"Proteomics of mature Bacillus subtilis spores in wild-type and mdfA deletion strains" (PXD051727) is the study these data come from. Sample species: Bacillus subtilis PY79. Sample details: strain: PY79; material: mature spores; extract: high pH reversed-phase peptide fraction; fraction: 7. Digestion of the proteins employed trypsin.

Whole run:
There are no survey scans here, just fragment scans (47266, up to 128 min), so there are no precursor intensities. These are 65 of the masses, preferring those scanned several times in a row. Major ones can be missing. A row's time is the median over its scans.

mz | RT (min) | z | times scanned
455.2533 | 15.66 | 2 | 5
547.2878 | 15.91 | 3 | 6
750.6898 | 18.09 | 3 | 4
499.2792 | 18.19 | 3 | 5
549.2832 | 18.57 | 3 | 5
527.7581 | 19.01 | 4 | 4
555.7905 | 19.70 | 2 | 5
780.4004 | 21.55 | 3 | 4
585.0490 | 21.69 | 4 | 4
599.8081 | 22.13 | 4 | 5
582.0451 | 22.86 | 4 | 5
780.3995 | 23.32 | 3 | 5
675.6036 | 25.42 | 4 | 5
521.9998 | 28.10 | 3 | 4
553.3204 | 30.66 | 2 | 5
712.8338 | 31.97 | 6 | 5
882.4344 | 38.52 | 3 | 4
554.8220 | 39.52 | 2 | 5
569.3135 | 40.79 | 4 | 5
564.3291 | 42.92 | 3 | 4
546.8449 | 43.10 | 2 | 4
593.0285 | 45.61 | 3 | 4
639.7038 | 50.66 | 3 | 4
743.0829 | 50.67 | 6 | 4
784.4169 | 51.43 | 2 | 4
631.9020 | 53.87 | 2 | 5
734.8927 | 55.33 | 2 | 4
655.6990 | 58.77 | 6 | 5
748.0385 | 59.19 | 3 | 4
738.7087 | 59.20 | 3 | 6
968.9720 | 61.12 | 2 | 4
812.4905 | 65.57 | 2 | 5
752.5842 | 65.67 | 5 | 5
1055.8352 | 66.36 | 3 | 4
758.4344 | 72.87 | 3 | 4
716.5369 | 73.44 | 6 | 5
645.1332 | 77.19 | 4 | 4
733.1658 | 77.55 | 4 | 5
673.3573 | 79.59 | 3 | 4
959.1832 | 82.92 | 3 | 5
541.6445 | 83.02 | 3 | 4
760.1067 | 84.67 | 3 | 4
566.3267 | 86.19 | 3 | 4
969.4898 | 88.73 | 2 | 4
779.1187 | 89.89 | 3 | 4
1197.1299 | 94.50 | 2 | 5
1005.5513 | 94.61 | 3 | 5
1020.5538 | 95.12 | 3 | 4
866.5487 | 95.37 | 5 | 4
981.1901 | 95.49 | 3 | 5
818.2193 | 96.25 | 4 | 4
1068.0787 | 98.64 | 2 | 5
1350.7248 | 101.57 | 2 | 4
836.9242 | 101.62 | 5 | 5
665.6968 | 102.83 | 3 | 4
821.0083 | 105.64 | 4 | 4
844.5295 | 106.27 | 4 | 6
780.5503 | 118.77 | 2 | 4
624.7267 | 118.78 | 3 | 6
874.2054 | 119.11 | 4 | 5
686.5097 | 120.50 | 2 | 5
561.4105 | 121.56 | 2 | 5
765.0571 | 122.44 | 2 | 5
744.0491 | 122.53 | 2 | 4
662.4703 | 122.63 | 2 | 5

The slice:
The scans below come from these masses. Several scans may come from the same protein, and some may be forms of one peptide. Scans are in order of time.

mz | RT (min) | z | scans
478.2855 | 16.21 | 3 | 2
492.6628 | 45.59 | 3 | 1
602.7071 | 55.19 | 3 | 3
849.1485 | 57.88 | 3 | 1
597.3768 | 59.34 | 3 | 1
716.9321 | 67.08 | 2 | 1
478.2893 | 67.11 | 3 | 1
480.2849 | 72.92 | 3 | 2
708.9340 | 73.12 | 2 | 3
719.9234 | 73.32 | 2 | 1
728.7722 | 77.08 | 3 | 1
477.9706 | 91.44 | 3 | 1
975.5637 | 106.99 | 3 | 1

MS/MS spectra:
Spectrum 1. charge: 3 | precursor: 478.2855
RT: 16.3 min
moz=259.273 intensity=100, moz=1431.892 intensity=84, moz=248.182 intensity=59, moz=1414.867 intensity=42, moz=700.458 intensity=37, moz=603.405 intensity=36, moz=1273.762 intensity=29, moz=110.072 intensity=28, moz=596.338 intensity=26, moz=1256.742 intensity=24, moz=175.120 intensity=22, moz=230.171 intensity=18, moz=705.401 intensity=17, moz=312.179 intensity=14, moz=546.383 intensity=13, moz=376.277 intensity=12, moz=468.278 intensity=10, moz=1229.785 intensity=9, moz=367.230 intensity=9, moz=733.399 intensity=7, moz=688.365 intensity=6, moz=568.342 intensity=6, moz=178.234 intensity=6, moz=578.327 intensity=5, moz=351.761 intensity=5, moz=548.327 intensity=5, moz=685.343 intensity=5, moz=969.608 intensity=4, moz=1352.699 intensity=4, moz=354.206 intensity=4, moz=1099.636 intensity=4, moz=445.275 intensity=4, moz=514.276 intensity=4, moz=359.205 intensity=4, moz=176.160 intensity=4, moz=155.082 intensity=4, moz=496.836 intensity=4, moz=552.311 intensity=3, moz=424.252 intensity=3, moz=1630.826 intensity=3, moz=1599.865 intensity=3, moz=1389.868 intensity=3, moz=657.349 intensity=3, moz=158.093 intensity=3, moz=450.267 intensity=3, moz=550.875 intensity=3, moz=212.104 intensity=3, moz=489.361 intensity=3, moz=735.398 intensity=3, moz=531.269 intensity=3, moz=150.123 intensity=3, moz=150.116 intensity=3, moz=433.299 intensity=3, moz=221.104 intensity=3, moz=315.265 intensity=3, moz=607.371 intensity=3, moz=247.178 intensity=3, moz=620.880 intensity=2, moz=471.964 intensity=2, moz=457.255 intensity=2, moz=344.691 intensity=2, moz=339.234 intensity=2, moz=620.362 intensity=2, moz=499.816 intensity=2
Fragment matches:
m/z 376.277: y1+ +K[TMT6plex]
m/z 489.361: y2+ +L
m/z 546.383: y3+ +G
m/z 603.405: y4+ +G
m/z 700.458: y5+ +P
m/z 367.230: b1+ +[TMT6plex]-H
m/z 468.278: b2+ +T
m/z 596.338: b3+ +Q
m/z 733.399: b4+ +H
m/z 450.267: b2-H2O+
m/z 578.327: b3-H2O+
m/z 339.234: a1+
m/z 568.342: a3+
m/z 705.401: a4+
m/z 212.104: int PGG
m/z 110.072: Imm-H
m/z 230.171: tag ion
Hits: {"[TMT6plex]-HTQHPGGLK[TMT6plex]": "99%"}
Source protein: Large ribosomal subunit protein uL13 (rplM, P70974)

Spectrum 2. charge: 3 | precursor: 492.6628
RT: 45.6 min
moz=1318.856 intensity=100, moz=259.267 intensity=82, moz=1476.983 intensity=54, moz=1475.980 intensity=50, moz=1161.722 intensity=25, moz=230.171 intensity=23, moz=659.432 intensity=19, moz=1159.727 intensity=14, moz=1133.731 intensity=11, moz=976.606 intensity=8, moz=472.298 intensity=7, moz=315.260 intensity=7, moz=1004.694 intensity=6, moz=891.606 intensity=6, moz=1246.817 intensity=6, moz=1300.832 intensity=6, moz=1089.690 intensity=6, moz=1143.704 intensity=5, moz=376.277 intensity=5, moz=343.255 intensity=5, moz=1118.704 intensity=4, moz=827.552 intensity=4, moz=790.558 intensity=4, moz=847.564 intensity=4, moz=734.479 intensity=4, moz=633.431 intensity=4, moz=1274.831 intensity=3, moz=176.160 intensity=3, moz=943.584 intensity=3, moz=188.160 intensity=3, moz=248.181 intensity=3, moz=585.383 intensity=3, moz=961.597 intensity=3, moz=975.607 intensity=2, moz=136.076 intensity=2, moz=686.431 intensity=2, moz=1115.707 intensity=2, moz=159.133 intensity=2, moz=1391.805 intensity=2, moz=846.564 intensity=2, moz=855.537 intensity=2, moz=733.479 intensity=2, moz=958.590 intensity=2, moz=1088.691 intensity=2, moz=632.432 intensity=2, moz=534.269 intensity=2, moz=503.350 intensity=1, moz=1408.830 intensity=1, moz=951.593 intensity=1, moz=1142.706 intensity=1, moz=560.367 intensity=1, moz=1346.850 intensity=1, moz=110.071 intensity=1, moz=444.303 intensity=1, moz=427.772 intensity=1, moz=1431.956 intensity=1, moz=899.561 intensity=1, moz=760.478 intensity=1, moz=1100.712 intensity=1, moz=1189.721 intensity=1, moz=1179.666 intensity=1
Fragment matches:
m/z 376.277: y1+ +K[TMT6plex]
m/z 790.558: y3+ +GK[TMT6plex]
m/z 891.606: y4+ +T
m/z 1004.694: y5+ +L
m/z 1133.731: y6+ +E
m/z 343.255: b1+ +[TMT6plex]-I
m/z 472.298: b2+ +E
m/z 585.383: b3+ +L
m/z 686.431: b4+ +T
m/z 1100.712: b6+ +GK[TMT6plex]
m/z 315.260: a1+
m/z 444.303: a2+
m/z 1475.980: prec+
m/z 230.171: tag ion
m/z 1476.983: prec+ iso1
Hits: {"[TMT6plex]-IELTGK[TMT6plex]K[TMT6plex]": "90%"}
Source protein: Large ribosomal subunit protein uL13 (rplM, P70974)

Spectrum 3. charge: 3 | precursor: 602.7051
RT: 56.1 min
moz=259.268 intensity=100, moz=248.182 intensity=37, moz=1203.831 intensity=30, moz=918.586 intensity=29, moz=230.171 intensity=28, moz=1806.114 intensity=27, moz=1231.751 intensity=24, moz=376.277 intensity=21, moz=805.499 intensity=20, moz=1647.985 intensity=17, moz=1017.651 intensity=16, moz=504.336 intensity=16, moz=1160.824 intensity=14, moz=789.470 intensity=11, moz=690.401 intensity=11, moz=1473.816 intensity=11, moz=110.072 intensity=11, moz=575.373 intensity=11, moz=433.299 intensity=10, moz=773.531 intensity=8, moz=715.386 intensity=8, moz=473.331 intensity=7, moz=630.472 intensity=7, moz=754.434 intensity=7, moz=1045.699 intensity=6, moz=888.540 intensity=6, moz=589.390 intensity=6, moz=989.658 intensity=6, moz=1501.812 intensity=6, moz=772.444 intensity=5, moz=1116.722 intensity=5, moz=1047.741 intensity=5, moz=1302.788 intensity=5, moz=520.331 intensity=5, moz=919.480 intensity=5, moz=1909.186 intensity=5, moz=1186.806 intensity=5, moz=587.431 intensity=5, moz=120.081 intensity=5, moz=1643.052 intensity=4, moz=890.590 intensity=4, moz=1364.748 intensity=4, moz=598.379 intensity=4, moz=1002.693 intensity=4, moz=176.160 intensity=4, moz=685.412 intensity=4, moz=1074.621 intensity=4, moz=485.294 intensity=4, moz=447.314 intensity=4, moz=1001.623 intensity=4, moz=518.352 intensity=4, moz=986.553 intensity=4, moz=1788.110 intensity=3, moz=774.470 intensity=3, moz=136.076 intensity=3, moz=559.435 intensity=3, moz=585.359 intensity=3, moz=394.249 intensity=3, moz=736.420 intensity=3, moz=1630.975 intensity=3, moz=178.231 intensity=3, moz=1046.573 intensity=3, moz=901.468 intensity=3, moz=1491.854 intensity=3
Fragment matches:
m/z 376.277: y1+ +K[TMT6plex]
m/z 433.299: y2+ +G
m/z 504.336: y3+ +A
m/z 575.373: y4+ +A
m/z 690.401: y5+ +D
m/z 789.470: y6+ +V
m/z 888.540: y7+ +V
m/z 1001.623: y8+ +L
m/z 587.431: b1+ +[TMT6plex]-K[TMT6plex]
m/z 805.499: b2+ +W[Dioxidation]
m/z 918.586: b3+ +L
m/z 1017.651: b4+ +V
m/z 1116.722: b5+ +V
m/z 1231.751: b6+ +D
m/z 1302.788: b7+ +A
m/z 772.444: y6-NH3+
m/z 394.249: b2-H2O++
m/z 559.435: a1+
m/z 890.590: a3+
m/z 989.658: a4+
m/z 1806.114: prec+
m/z 230.171: tag ion
Hits: {"[TMT6plex]-K[TMT6plex]W[Dioxidation]LVVDAAGK[TMT6plex]": "90%"}
Source protein: Large ribosomal subunit protein uL13 (rplM, P70974)

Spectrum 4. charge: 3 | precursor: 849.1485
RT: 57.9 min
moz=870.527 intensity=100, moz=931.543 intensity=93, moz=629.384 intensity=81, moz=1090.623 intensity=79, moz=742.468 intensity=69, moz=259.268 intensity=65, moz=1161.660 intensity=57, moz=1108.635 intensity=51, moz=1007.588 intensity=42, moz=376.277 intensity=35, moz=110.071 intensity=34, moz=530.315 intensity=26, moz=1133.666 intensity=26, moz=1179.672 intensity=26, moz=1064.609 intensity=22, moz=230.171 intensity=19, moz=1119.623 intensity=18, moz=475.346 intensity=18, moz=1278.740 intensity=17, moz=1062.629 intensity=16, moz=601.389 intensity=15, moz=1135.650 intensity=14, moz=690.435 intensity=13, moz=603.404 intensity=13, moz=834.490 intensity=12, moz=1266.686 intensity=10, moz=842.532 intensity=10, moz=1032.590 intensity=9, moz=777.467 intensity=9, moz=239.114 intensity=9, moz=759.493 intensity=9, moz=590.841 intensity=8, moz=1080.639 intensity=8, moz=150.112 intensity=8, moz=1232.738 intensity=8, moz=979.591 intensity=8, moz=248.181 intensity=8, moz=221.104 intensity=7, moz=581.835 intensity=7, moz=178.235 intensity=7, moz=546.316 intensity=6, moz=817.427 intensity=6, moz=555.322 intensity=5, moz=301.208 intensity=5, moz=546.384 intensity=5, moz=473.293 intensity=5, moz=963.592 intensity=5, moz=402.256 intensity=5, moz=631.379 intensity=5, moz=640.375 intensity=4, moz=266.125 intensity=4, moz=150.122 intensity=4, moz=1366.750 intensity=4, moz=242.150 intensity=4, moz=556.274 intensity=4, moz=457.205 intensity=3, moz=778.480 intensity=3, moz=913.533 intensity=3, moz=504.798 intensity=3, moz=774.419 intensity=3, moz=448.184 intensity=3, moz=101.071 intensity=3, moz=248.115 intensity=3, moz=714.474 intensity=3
Fragment matches:
m/z 376.277: y1+ +K[TMT6plex]
m/z 475.346: y2+ +V
m/z 546.384: y3+ +A
m/z 603.404: y4+ +G
m/z 690.435: y5+ +S
m/z 777.467: y6+ +S
m/z 834.490: y7+ +G
m/z 931.543: y8+ +P
m/z 1032.590: y9+ +T
m/z 1119.623: y10+ +S
m/z 1266.686: y11+ +F
m/z 301.208: b1+ +[TMT6plex]-A
m/z 402.256: b2+ +T
m/z 473.293: b3+ +A
m/z 530.315: b4+ +G
m/z 629.384: b5+ +V
m/z 742.468: b6+ +I
m/z 870.527: b7+ +Q
m/z 1007.588: b8+ +H
m/z 1108.635: b9+ +T
m/z 1179.672: b10+ +A
m/z 1278.740: b11+ +V
m/z 913.533: y8-H2O+
m/z 1090.623: b9-H2O+
m/z 1161.660: b10-H2O+
m/z 601.389: a5+
m/z 714.474: a6+
m/z 842.532: a7+
m/z 979.591: a8+
m/z 1080.639: a9+
m/z 221.104: int HT-H2O
m/z 239.114: int HT
m/z 242.150: int IQ
m/z 266.125: int QH
m/z 457.205: int PGSSGA
m/z 101.071: Imm-Q
m/z 110.071: Imm-H
m/z 230.171: tag ion
Hits: {"[TMT6plex]-ATAGVIQHTAVFSTPGSSGAVK[TMT6plex] selected as M+1": "99%"}
Source protein: Molybdenum cofactor biosynthesis protein B (moaB, O34457)

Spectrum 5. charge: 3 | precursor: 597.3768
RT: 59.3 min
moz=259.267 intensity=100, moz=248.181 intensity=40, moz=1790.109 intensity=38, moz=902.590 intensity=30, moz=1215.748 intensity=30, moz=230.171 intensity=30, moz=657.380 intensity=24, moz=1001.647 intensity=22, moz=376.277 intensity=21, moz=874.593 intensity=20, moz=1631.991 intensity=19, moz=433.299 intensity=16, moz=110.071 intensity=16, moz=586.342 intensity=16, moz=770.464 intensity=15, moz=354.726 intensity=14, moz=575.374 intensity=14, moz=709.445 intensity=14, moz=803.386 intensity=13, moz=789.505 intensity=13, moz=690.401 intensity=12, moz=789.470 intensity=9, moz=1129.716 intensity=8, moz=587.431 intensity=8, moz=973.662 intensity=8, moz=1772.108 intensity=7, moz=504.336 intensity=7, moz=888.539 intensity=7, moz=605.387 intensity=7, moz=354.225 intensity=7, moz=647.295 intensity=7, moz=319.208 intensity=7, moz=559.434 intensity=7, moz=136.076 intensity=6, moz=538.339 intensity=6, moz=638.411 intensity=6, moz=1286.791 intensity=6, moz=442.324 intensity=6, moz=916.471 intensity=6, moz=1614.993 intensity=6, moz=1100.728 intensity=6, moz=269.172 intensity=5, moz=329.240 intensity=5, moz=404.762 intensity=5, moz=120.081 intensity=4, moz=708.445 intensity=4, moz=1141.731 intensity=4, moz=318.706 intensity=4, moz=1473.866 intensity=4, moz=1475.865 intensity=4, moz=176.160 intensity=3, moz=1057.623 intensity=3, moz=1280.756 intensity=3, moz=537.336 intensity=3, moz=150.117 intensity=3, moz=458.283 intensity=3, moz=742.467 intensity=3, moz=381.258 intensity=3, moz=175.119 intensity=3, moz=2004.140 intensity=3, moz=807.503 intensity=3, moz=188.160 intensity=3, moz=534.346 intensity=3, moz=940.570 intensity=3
Compared with scan 3, this peptide measures about 15.98 Da lighter. Shared peaks include that scan's b1+, y1+, y2+, y3+, y4+, y5+, y6+ and y7+. Moved by the same mass: scan 3's b2+ to 789.505, b3+ to 902.590, b5+ to 1100.728, b6+ to 1215.748, b7+ to 1286.791.
Fragment matches:
m/z 376.277: y1+ +K[TMT6plex]
m/z 433.299: y2+ +G
m/z 504.336: y3+ +A
m/z 575.374: y4+ +A
m/z 690.401: y5+ +D
m/z 789.470: y6+ +V
m/z 888.539: y7+ +V
m/z 587.431: b1+ +[TMT6plex]-K[TMT6plex]
m/z 789.505: b2+ +W[Oxidation]
m/z 902.590: b3+ +L
m/z 1100.728: b5+ +VV
m/z 1215.748: b6+ +D
m/z 1286.791: b7+ +A
m/z 559.434: a1+
m/z 874.593: a3+
m/z 1790.109: prec+
m/z 230.171: tag ion
Hits: {"[TMT6plex]-K[TMT6plex]W[Oxidation]LVVDAAGK[TMT6plex]": "90%"}
Source protein: Large ribosomal subunit protein uL13 (rplM, P70974)

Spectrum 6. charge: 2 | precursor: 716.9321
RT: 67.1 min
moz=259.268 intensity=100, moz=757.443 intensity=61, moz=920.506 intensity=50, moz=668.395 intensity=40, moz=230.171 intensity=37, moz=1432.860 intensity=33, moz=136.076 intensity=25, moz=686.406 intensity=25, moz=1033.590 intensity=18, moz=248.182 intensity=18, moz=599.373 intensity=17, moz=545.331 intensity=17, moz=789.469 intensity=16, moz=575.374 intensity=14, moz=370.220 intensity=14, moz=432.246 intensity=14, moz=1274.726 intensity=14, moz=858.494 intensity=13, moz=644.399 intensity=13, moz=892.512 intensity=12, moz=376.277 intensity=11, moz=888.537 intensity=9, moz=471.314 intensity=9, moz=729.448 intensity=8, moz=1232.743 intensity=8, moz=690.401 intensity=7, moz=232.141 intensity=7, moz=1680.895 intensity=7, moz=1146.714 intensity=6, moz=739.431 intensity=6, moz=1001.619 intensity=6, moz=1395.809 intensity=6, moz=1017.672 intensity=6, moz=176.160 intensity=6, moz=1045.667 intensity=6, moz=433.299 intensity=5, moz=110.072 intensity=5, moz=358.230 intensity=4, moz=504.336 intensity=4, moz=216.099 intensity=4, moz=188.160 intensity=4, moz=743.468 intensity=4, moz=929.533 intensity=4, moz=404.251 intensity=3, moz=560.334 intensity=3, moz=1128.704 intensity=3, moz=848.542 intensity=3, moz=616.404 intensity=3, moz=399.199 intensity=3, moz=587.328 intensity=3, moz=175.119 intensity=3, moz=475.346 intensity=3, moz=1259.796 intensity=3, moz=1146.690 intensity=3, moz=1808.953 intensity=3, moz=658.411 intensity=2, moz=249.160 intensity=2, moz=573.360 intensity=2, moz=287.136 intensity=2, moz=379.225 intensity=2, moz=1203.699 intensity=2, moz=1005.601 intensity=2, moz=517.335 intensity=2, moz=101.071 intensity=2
Relative to scan 5, the neutral mass is about 357.26 Da lighter. The peaks in common include that scan's y1+, y2+, y3+, y4+, y5+, y6+ and y7+. Moved by the same mass: that scan's b2+ to 432.246 (b1+ here), b3+ to 545.331 (b2+ here), b5+ to 743.468 (b4+ here), b6+ to 858.494 (b5+ here), b7+ to 929.533 (b6+ here).
Fragment matches:
m/z 376.277: y1+ +K[TMT6plex]
m/z 433.299: y2+ +G
m/z 504.336: y3+ +A
m/z 575.374: y4+ +A
m/z 690.401: y5+ +D
m/z 789.469: y6+ +V
m/z 888.537: y7+ +V
m/z 1001.619: y8+ +L
m/z 432.246: b1+ +[TMT6plex]-W[Oxidation]
m/z 545.331: b2+ +L
m/z 644.399: b3+ +V
m/z 743.468: b4+ +V
m/z 858.494: b5+ +D
m/z 929.533: b6+ +A
m/z 404.251: a1+
m/z 517.335: a2+
m/z 616.404: a3+
m/z 1432.860: prec+
m/z 230.171: tag ion
Hits: {"[TMT6plex]-W[Oxidation]LVVDAAGK[TMT6plex]": "90%"}
Source protein: Large ribosomal subunit protein uL13 (rplM, P70974)

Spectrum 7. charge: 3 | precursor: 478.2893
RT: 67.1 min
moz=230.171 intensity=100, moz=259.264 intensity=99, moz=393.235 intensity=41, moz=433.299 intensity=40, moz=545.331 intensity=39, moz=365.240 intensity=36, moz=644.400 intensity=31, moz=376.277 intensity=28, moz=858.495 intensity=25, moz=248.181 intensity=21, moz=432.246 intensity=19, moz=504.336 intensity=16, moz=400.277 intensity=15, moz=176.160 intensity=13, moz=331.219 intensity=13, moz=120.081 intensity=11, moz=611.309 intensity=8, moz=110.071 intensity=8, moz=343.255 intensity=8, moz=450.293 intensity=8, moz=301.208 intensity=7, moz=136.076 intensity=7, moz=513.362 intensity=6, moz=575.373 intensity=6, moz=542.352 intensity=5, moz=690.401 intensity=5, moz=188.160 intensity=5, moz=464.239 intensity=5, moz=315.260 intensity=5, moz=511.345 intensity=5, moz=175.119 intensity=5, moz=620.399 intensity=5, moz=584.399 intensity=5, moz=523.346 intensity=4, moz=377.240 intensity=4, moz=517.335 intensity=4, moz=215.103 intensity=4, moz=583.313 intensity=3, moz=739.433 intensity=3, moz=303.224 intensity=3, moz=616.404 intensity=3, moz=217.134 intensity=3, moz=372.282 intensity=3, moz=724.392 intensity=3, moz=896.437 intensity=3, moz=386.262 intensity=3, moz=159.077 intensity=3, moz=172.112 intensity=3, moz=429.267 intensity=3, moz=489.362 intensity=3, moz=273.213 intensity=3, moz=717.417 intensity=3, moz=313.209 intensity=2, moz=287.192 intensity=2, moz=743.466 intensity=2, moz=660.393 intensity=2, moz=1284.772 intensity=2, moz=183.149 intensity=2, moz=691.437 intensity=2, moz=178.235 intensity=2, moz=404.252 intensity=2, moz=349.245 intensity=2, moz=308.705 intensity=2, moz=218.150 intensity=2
The same neutral mass as scan 6, at another charge and at about the same time. Shared peaks include that scan's b3+, b4+, b5+, y1+, y2+, y3+, y4+ and y5+.
Fragment matches:
m/z 376.277: y1+ +K[TMT6plex]
m/z 433.299: y2+ +G
m/z 504.336: y3+ +A
m/z 575.373: y4+ +A
m/z 690.401: y5+ +D
m/z 432.246: b1+ +[TMT6plex]-W[Oxidation]
m/z 545.331: b2+ +L
m/z 644.400: b3+ +V
m/z 743.466: b4+ +V
m/z 858.495: b5+ +D
m/z 404.252: a1+
m/z 517.335: a2+
m/z 616.404: a3+
m/z 230.171: tag ion
Hits: {"[TMT6plex]-W[Oxidation]LVVDAAGK[TMT6plex]": "90%"}
Source protein: Large ribosomal subunit protein uL13 (rplM, P70974)

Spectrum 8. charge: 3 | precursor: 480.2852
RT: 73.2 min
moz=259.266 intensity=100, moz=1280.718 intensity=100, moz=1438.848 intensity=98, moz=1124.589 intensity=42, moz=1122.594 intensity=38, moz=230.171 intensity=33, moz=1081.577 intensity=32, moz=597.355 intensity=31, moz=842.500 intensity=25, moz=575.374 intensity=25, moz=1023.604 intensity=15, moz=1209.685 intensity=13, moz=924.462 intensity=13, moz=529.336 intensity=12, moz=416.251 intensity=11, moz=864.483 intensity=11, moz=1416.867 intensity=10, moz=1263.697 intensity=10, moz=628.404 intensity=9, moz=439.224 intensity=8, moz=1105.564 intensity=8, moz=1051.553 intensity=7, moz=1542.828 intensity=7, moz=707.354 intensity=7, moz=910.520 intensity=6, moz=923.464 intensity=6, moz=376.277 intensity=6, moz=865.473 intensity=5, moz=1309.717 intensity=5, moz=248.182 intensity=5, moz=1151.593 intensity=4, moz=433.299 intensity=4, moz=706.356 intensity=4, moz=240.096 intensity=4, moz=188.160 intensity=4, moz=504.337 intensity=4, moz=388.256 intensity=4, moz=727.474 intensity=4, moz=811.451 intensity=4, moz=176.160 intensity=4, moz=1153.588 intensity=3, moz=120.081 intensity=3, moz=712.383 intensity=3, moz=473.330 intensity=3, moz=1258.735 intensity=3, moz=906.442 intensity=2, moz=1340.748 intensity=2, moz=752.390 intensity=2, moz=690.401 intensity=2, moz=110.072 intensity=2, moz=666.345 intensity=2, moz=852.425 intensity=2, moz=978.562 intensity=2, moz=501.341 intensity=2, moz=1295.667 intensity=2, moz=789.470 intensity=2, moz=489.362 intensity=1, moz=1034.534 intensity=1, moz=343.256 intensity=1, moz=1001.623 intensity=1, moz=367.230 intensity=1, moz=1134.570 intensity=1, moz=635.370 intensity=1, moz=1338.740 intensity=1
Relative to scan 6, this peptide measures about 5.98 Da heavier. Recurring here: scan 6's y1+, y2+, y3+ and y4+. Moved by the same mass: that scan's b5+ to 864.483.
Fragment matches:
m/z 376.277: y1+ +K[TMT6plex]
m/z 433.299: y2+ +G
m/z 504.337: y3+ +A
m/z 575.374: y4+ +A
m/z 712.383: y5+ +D[Cation:Na]
m/z 811.451: y6+ +V
m/z 910.520: y7+ +V
m/z 1023.604: y8+ +L
m/z 416.251: b1+ +[TMT6plex]-W
m/z 529.336: b2+ +L
m/z 628.404: b3+ +V
m/z 727.474: b4+ +V
m/z 864.483: b5+ +D[Cation:Na]
m/z 388.256: a1+
m/z 501.341: a2+
m/z 1438.848: prec+
m/z 230.171: tag ion
Hits: {"[TMT6plex]-WLVVDAAGK[TMT6plex] plus a sodium ion in place of a proton (+21.982 Da), site not determined": "90%"}
Source protein: Large ribosomal subunit protein uL13 (rplM, P70974)

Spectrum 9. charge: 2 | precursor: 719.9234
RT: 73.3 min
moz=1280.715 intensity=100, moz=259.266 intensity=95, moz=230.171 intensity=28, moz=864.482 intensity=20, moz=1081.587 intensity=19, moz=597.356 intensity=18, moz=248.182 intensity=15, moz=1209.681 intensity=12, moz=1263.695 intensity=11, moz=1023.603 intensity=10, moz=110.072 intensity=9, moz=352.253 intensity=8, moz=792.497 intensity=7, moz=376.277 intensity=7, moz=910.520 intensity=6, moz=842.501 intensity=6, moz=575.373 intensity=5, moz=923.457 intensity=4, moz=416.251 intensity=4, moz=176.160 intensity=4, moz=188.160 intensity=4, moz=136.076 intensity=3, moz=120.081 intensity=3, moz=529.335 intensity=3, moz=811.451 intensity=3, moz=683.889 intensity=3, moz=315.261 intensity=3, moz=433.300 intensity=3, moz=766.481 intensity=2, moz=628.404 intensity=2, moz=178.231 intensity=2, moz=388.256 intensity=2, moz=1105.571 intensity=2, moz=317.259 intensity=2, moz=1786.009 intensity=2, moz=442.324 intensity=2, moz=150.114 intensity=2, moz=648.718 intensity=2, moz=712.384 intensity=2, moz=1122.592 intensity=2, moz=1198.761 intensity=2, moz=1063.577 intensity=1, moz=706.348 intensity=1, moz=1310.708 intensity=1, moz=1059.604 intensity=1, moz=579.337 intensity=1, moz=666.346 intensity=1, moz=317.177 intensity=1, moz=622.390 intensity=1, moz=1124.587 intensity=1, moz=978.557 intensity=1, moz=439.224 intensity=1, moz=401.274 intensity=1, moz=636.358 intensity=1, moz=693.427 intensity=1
Fragment matches:
m/z 376.277: y1+ +K[TMT6plex]
m/z 433.300: y2+ +G
m/z 575.373: y4+ +AA
m/z 712.384: y5+ +D[Cation:Na]
m/z 811.451: y6+ +V
m/z 910.520: y7+ +V
m/z 1023.603: y8+ +L
m/z 416.251: b1+ +[TMT6plex]-W
m/z 529.335: b2+ +L
m/z 628.404: b3+ +V
m/z 864.482: b5+ +VD[Cation:Na]
m/z 1063.577: b8+ +AAG
m/z 388.256: a1+
m/z 230.171: tag ion
Hits: {"[TMT6plex]-WLVVDAAGK[TMT6plex], carrying a sodium ion in place of a proton (+21.982 Da) at an undetermined site": "40%"}
Source protein: Large ribosomal subunit protein uL13 (rplM, P70974), if the peptide is right

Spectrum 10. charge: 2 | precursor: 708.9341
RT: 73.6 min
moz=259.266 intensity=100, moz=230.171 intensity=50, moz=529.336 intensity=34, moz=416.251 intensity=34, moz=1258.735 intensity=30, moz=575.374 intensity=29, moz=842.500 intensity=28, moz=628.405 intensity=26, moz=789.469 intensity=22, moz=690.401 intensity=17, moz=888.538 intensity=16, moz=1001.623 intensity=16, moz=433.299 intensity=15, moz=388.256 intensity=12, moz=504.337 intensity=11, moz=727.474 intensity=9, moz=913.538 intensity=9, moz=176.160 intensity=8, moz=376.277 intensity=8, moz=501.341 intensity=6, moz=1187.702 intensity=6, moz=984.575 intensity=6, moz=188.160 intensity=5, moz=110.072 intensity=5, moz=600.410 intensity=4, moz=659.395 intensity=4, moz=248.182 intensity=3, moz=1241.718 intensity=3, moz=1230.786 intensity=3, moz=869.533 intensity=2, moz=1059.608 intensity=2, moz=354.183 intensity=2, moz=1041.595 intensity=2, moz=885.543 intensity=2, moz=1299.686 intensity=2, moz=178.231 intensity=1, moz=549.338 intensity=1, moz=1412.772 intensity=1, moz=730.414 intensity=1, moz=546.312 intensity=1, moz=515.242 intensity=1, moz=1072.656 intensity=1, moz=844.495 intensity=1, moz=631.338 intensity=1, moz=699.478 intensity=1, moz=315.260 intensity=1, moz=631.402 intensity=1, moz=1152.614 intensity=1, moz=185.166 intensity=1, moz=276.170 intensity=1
Relative to scan 7, the neutral mass is about 15.99 Da lighter. Shared peaks include that scan's y1+, y2+, y3+, y4+ and y5+. Shifted by that mass: that scan's b1+ to 416.251, b2+ to 529.336, b3+ to 628.405, b4+ to 727.474, b5+ to 842.500.
Fragment matches:
m/z 376.277: y1+ +K[TMT6plex]
m/z 433.299: y2+ +G
m/z 504.337: y3+ +A
m/z 575.374: y4+ +A
m/z 690.401: y5+ +D
m/z 789.469: y6+ +V
m/z 888.538: y7+ +V
m/z 1001.623: y8+ +L
m/z 416.251: b1+ +[TMT6plex]-W
m/z 529.336: b2+ +L
m/z 628.405: b3+ +V
m/z 727.474: b4+ +V
m/z 842.500: b5+ +D
m/z 913.538: b6+ +A
m/z 984.575: b7+ +A
m/z 1041.595: b8+ +G
m/z 388.256: a1+
m/z 501.341: a2+
m/z 600.410: a3+
m/z 699.478: a4+
m/z 885.543: a6+
m/z 230.171: tag ion
Hits: {"[TMT6plex]-WLVVDAAGK[TMT6plex]": "99%"}
Source protein: Large ribosomal subunit protein uL13 (rplM, P70974)

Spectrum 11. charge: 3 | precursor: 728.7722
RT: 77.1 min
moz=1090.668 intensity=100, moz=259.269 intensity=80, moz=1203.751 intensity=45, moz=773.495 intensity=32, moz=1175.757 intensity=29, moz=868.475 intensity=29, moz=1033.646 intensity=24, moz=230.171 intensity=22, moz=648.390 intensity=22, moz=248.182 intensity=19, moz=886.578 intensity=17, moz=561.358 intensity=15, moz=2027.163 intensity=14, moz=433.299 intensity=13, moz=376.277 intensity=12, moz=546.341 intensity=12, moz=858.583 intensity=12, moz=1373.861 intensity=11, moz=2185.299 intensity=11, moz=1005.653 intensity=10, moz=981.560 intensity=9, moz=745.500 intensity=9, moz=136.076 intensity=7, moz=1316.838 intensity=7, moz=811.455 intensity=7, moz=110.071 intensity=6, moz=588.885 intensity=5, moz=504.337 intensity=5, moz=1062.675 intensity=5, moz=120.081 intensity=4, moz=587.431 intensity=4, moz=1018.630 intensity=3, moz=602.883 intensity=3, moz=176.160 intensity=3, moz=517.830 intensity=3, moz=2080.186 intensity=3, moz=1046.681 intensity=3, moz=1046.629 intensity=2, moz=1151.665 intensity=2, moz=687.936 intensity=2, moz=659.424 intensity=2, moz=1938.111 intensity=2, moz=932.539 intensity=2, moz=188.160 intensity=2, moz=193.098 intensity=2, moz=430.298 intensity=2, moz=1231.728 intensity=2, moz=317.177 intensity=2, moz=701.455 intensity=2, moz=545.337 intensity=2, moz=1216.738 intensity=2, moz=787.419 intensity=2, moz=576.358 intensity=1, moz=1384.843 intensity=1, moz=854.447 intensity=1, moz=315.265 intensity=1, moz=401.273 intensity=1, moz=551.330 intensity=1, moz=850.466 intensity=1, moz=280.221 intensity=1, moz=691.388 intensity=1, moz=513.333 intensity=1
Fragment matches:
m/z 376.277: y1+ +K[TMT6plex]
m/z 433.299: y2+ +G
m/z 504.337: y3+ +A
m/z 561.358: y4+ +G
m/z 648.390: y5+ +S
m/z 811.455: y6+ +Y
m/z 868.475: y7+ +G
m/z 981.560: y8+ +I
m/z 1151.665: y10+ +GI
m/z 587.431: b1+ +[TMT6plex]-K[TMT6plex]
m/z 773.495: b3+ +GE
m/z 886.578: b4+ +I
m/z 1033.646: b5+ +F
m/z 1090.668: b6+ +G
m/z 1203.751: b7+ +I
m/z 1316.838: b8+ +I
m/z 1373.861: b9+ +G
m/z 850.466: y7-H2O+
m/z 745.500: a3+
m/z 858.583: a4+
m/z 1005.653: a5+
m/z 1062.675: a6+
m/z 1175.757: a7+
m/z 120.081: Imm-F
m/z 136.076: Imm-Y
m/z 230.171: tag ion
Hits: {"[TMT6plex]-K[TMT6plex]GEIFGIIGYSGAGK[TMT6plex]": "99%"}
Source protein: Methionine import ATP-binding protein MetN (metN, O32169)

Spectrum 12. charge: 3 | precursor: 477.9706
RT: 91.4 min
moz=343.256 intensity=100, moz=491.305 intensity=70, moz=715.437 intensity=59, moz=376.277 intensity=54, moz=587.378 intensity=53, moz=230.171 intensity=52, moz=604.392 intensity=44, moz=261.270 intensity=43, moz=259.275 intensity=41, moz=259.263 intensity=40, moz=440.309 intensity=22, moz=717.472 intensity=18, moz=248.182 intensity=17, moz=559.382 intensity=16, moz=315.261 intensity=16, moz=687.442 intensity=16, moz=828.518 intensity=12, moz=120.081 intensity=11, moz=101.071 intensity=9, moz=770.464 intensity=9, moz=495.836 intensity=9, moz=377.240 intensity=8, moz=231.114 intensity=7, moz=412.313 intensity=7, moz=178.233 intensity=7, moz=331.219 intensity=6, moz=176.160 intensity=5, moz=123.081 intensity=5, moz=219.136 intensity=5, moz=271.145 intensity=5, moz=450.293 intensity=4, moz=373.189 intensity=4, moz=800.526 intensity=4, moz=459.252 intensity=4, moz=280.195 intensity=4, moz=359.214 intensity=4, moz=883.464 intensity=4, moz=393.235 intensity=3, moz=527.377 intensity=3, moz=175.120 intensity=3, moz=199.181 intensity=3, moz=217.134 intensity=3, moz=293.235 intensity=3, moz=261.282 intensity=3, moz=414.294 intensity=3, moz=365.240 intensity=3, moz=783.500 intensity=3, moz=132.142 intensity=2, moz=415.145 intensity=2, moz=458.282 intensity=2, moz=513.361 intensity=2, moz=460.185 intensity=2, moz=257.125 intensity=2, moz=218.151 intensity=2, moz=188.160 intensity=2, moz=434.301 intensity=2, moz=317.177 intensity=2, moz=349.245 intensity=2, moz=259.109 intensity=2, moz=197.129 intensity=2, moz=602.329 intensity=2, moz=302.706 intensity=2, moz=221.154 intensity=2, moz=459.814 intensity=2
Fragment matches:
m/z 376.277: y1+ +K[TMT6plex]
m/z 491.305: y2+ +D
m/z 604.392: y3+ +L
m/z 717.472: y4+ +L
m/z 343.256: b1+ +[TMT6plex]-L
m/z 440.309: b2+ +P
m/z 587.378: b3+ +F
m/z 715.437: b4+ +Q
m/z 828.518: b5+ +L
m/z 315.261: a1+
m/z 412.313: a2+
m/z 559.382: a3+
m/z 687.442: a4+
m/z 800.526: a5+
m/z 373.189: int PFQ
m/z 101.071: Imm-Q
m/z 120.081: Imm-F
m/z 230.171: tag ion
Hits: {"[TMT6plex]-LPFQLLDK[TMT6plex]": "98%"}
Source protein: Uncharacterized protein YdbA (ydbA, P96596)

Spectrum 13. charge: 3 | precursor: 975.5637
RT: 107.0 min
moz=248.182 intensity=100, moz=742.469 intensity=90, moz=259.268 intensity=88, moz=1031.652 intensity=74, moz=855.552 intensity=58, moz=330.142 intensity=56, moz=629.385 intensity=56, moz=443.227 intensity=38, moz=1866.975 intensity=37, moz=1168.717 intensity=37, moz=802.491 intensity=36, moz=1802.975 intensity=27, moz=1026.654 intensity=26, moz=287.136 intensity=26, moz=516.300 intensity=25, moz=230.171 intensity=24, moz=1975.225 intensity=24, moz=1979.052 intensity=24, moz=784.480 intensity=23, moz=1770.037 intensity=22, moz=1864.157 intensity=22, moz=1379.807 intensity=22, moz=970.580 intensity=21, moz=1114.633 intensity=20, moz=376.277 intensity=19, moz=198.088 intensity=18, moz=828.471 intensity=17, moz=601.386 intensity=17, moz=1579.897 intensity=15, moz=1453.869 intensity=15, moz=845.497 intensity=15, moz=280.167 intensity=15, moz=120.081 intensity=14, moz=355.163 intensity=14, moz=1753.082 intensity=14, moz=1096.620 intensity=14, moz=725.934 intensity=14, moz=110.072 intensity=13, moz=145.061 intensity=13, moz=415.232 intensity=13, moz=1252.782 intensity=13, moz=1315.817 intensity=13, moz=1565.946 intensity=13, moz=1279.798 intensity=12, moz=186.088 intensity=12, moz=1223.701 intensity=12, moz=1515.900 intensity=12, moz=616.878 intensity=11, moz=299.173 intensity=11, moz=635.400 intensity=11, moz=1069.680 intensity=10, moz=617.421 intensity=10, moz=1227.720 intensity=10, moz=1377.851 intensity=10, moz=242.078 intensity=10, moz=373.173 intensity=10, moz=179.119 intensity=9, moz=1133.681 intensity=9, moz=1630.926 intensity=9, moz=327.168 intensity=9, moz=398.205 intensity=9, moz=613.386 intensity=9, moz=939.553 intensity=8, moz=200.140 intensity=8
Fragment matches: -
Hits: no reliable match

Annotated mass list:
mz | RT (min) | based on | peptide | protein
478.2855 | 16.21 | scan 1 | [TMT6plex]-HTQHPGGLK[TMT6plex] | rplM
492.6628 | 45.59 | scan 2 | [TMT6plex]-IELTGK[TMT6plex]K[TMT6plex] | rplM
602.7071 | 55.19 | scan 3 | [TMT6plex]-K[TMT6plex]W[Dioxidation]LVVDAAGK[TMT6plex] | rplM
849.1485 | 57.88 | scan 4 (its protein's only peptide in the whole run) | [TMT6plex]-ATAGVIQHTAVFSTPGSSGAVK[TMT6plex] selected as M+1 | moaB (rests on one peptide)
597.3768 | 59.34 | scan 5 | [TMT6plex]-K[TMT6plex]W[Oxidation]LVVDAAGK[TMT6plex] | rplM
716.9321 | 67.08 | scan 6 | [TMT6plex]-W[Oxidation]LVVDAAGK[TMT6plex] | rplM
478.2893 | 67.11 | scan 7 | [TMT6plex]-W[Oxidation]LVVDAAGK[TMT6plex] | rplM
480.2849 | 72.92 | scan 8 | [TMT6plex]-WLVVDAAGK[TMT6plex], carrying a sodium ion in place of a proton (+21.982 Da) at an undetermined site | rplM
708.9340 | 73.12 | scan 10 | [TMT6plex]-WLVVDAAGK[TMT6plex] | rplM
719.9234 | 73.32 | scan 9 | [TMT6plex]-WLVVDAAGK[TMT6plex] and a sodium ion in place of a proton (+21.982 Da), position not fixed by the fragments (only a guess) | rplM, if the peptide is right
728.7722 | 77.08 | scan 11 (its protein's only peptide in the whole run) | [TMT6plex]-K[TMT6plex]GEIFGIIGYSGAGK[TMT6plex] | metN (rests on one peptide)
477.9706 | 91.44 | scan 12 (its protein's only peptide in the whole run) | [TMT6plex]-LPFQLLDK[TMT6plex] | ydbA (rests on one peptide)
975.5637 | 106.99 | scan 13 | unlabelled | -

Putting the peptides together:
- Scans 1, 2, 3, 5, 6, 7, 8 and 10: 4 peptides of Large ribosomal subunit protein uL13 (rplM, P70974). These scans cover residues 15-24, 63-69 and 78-86 of its 145 residues. Scan 9 may belong here too.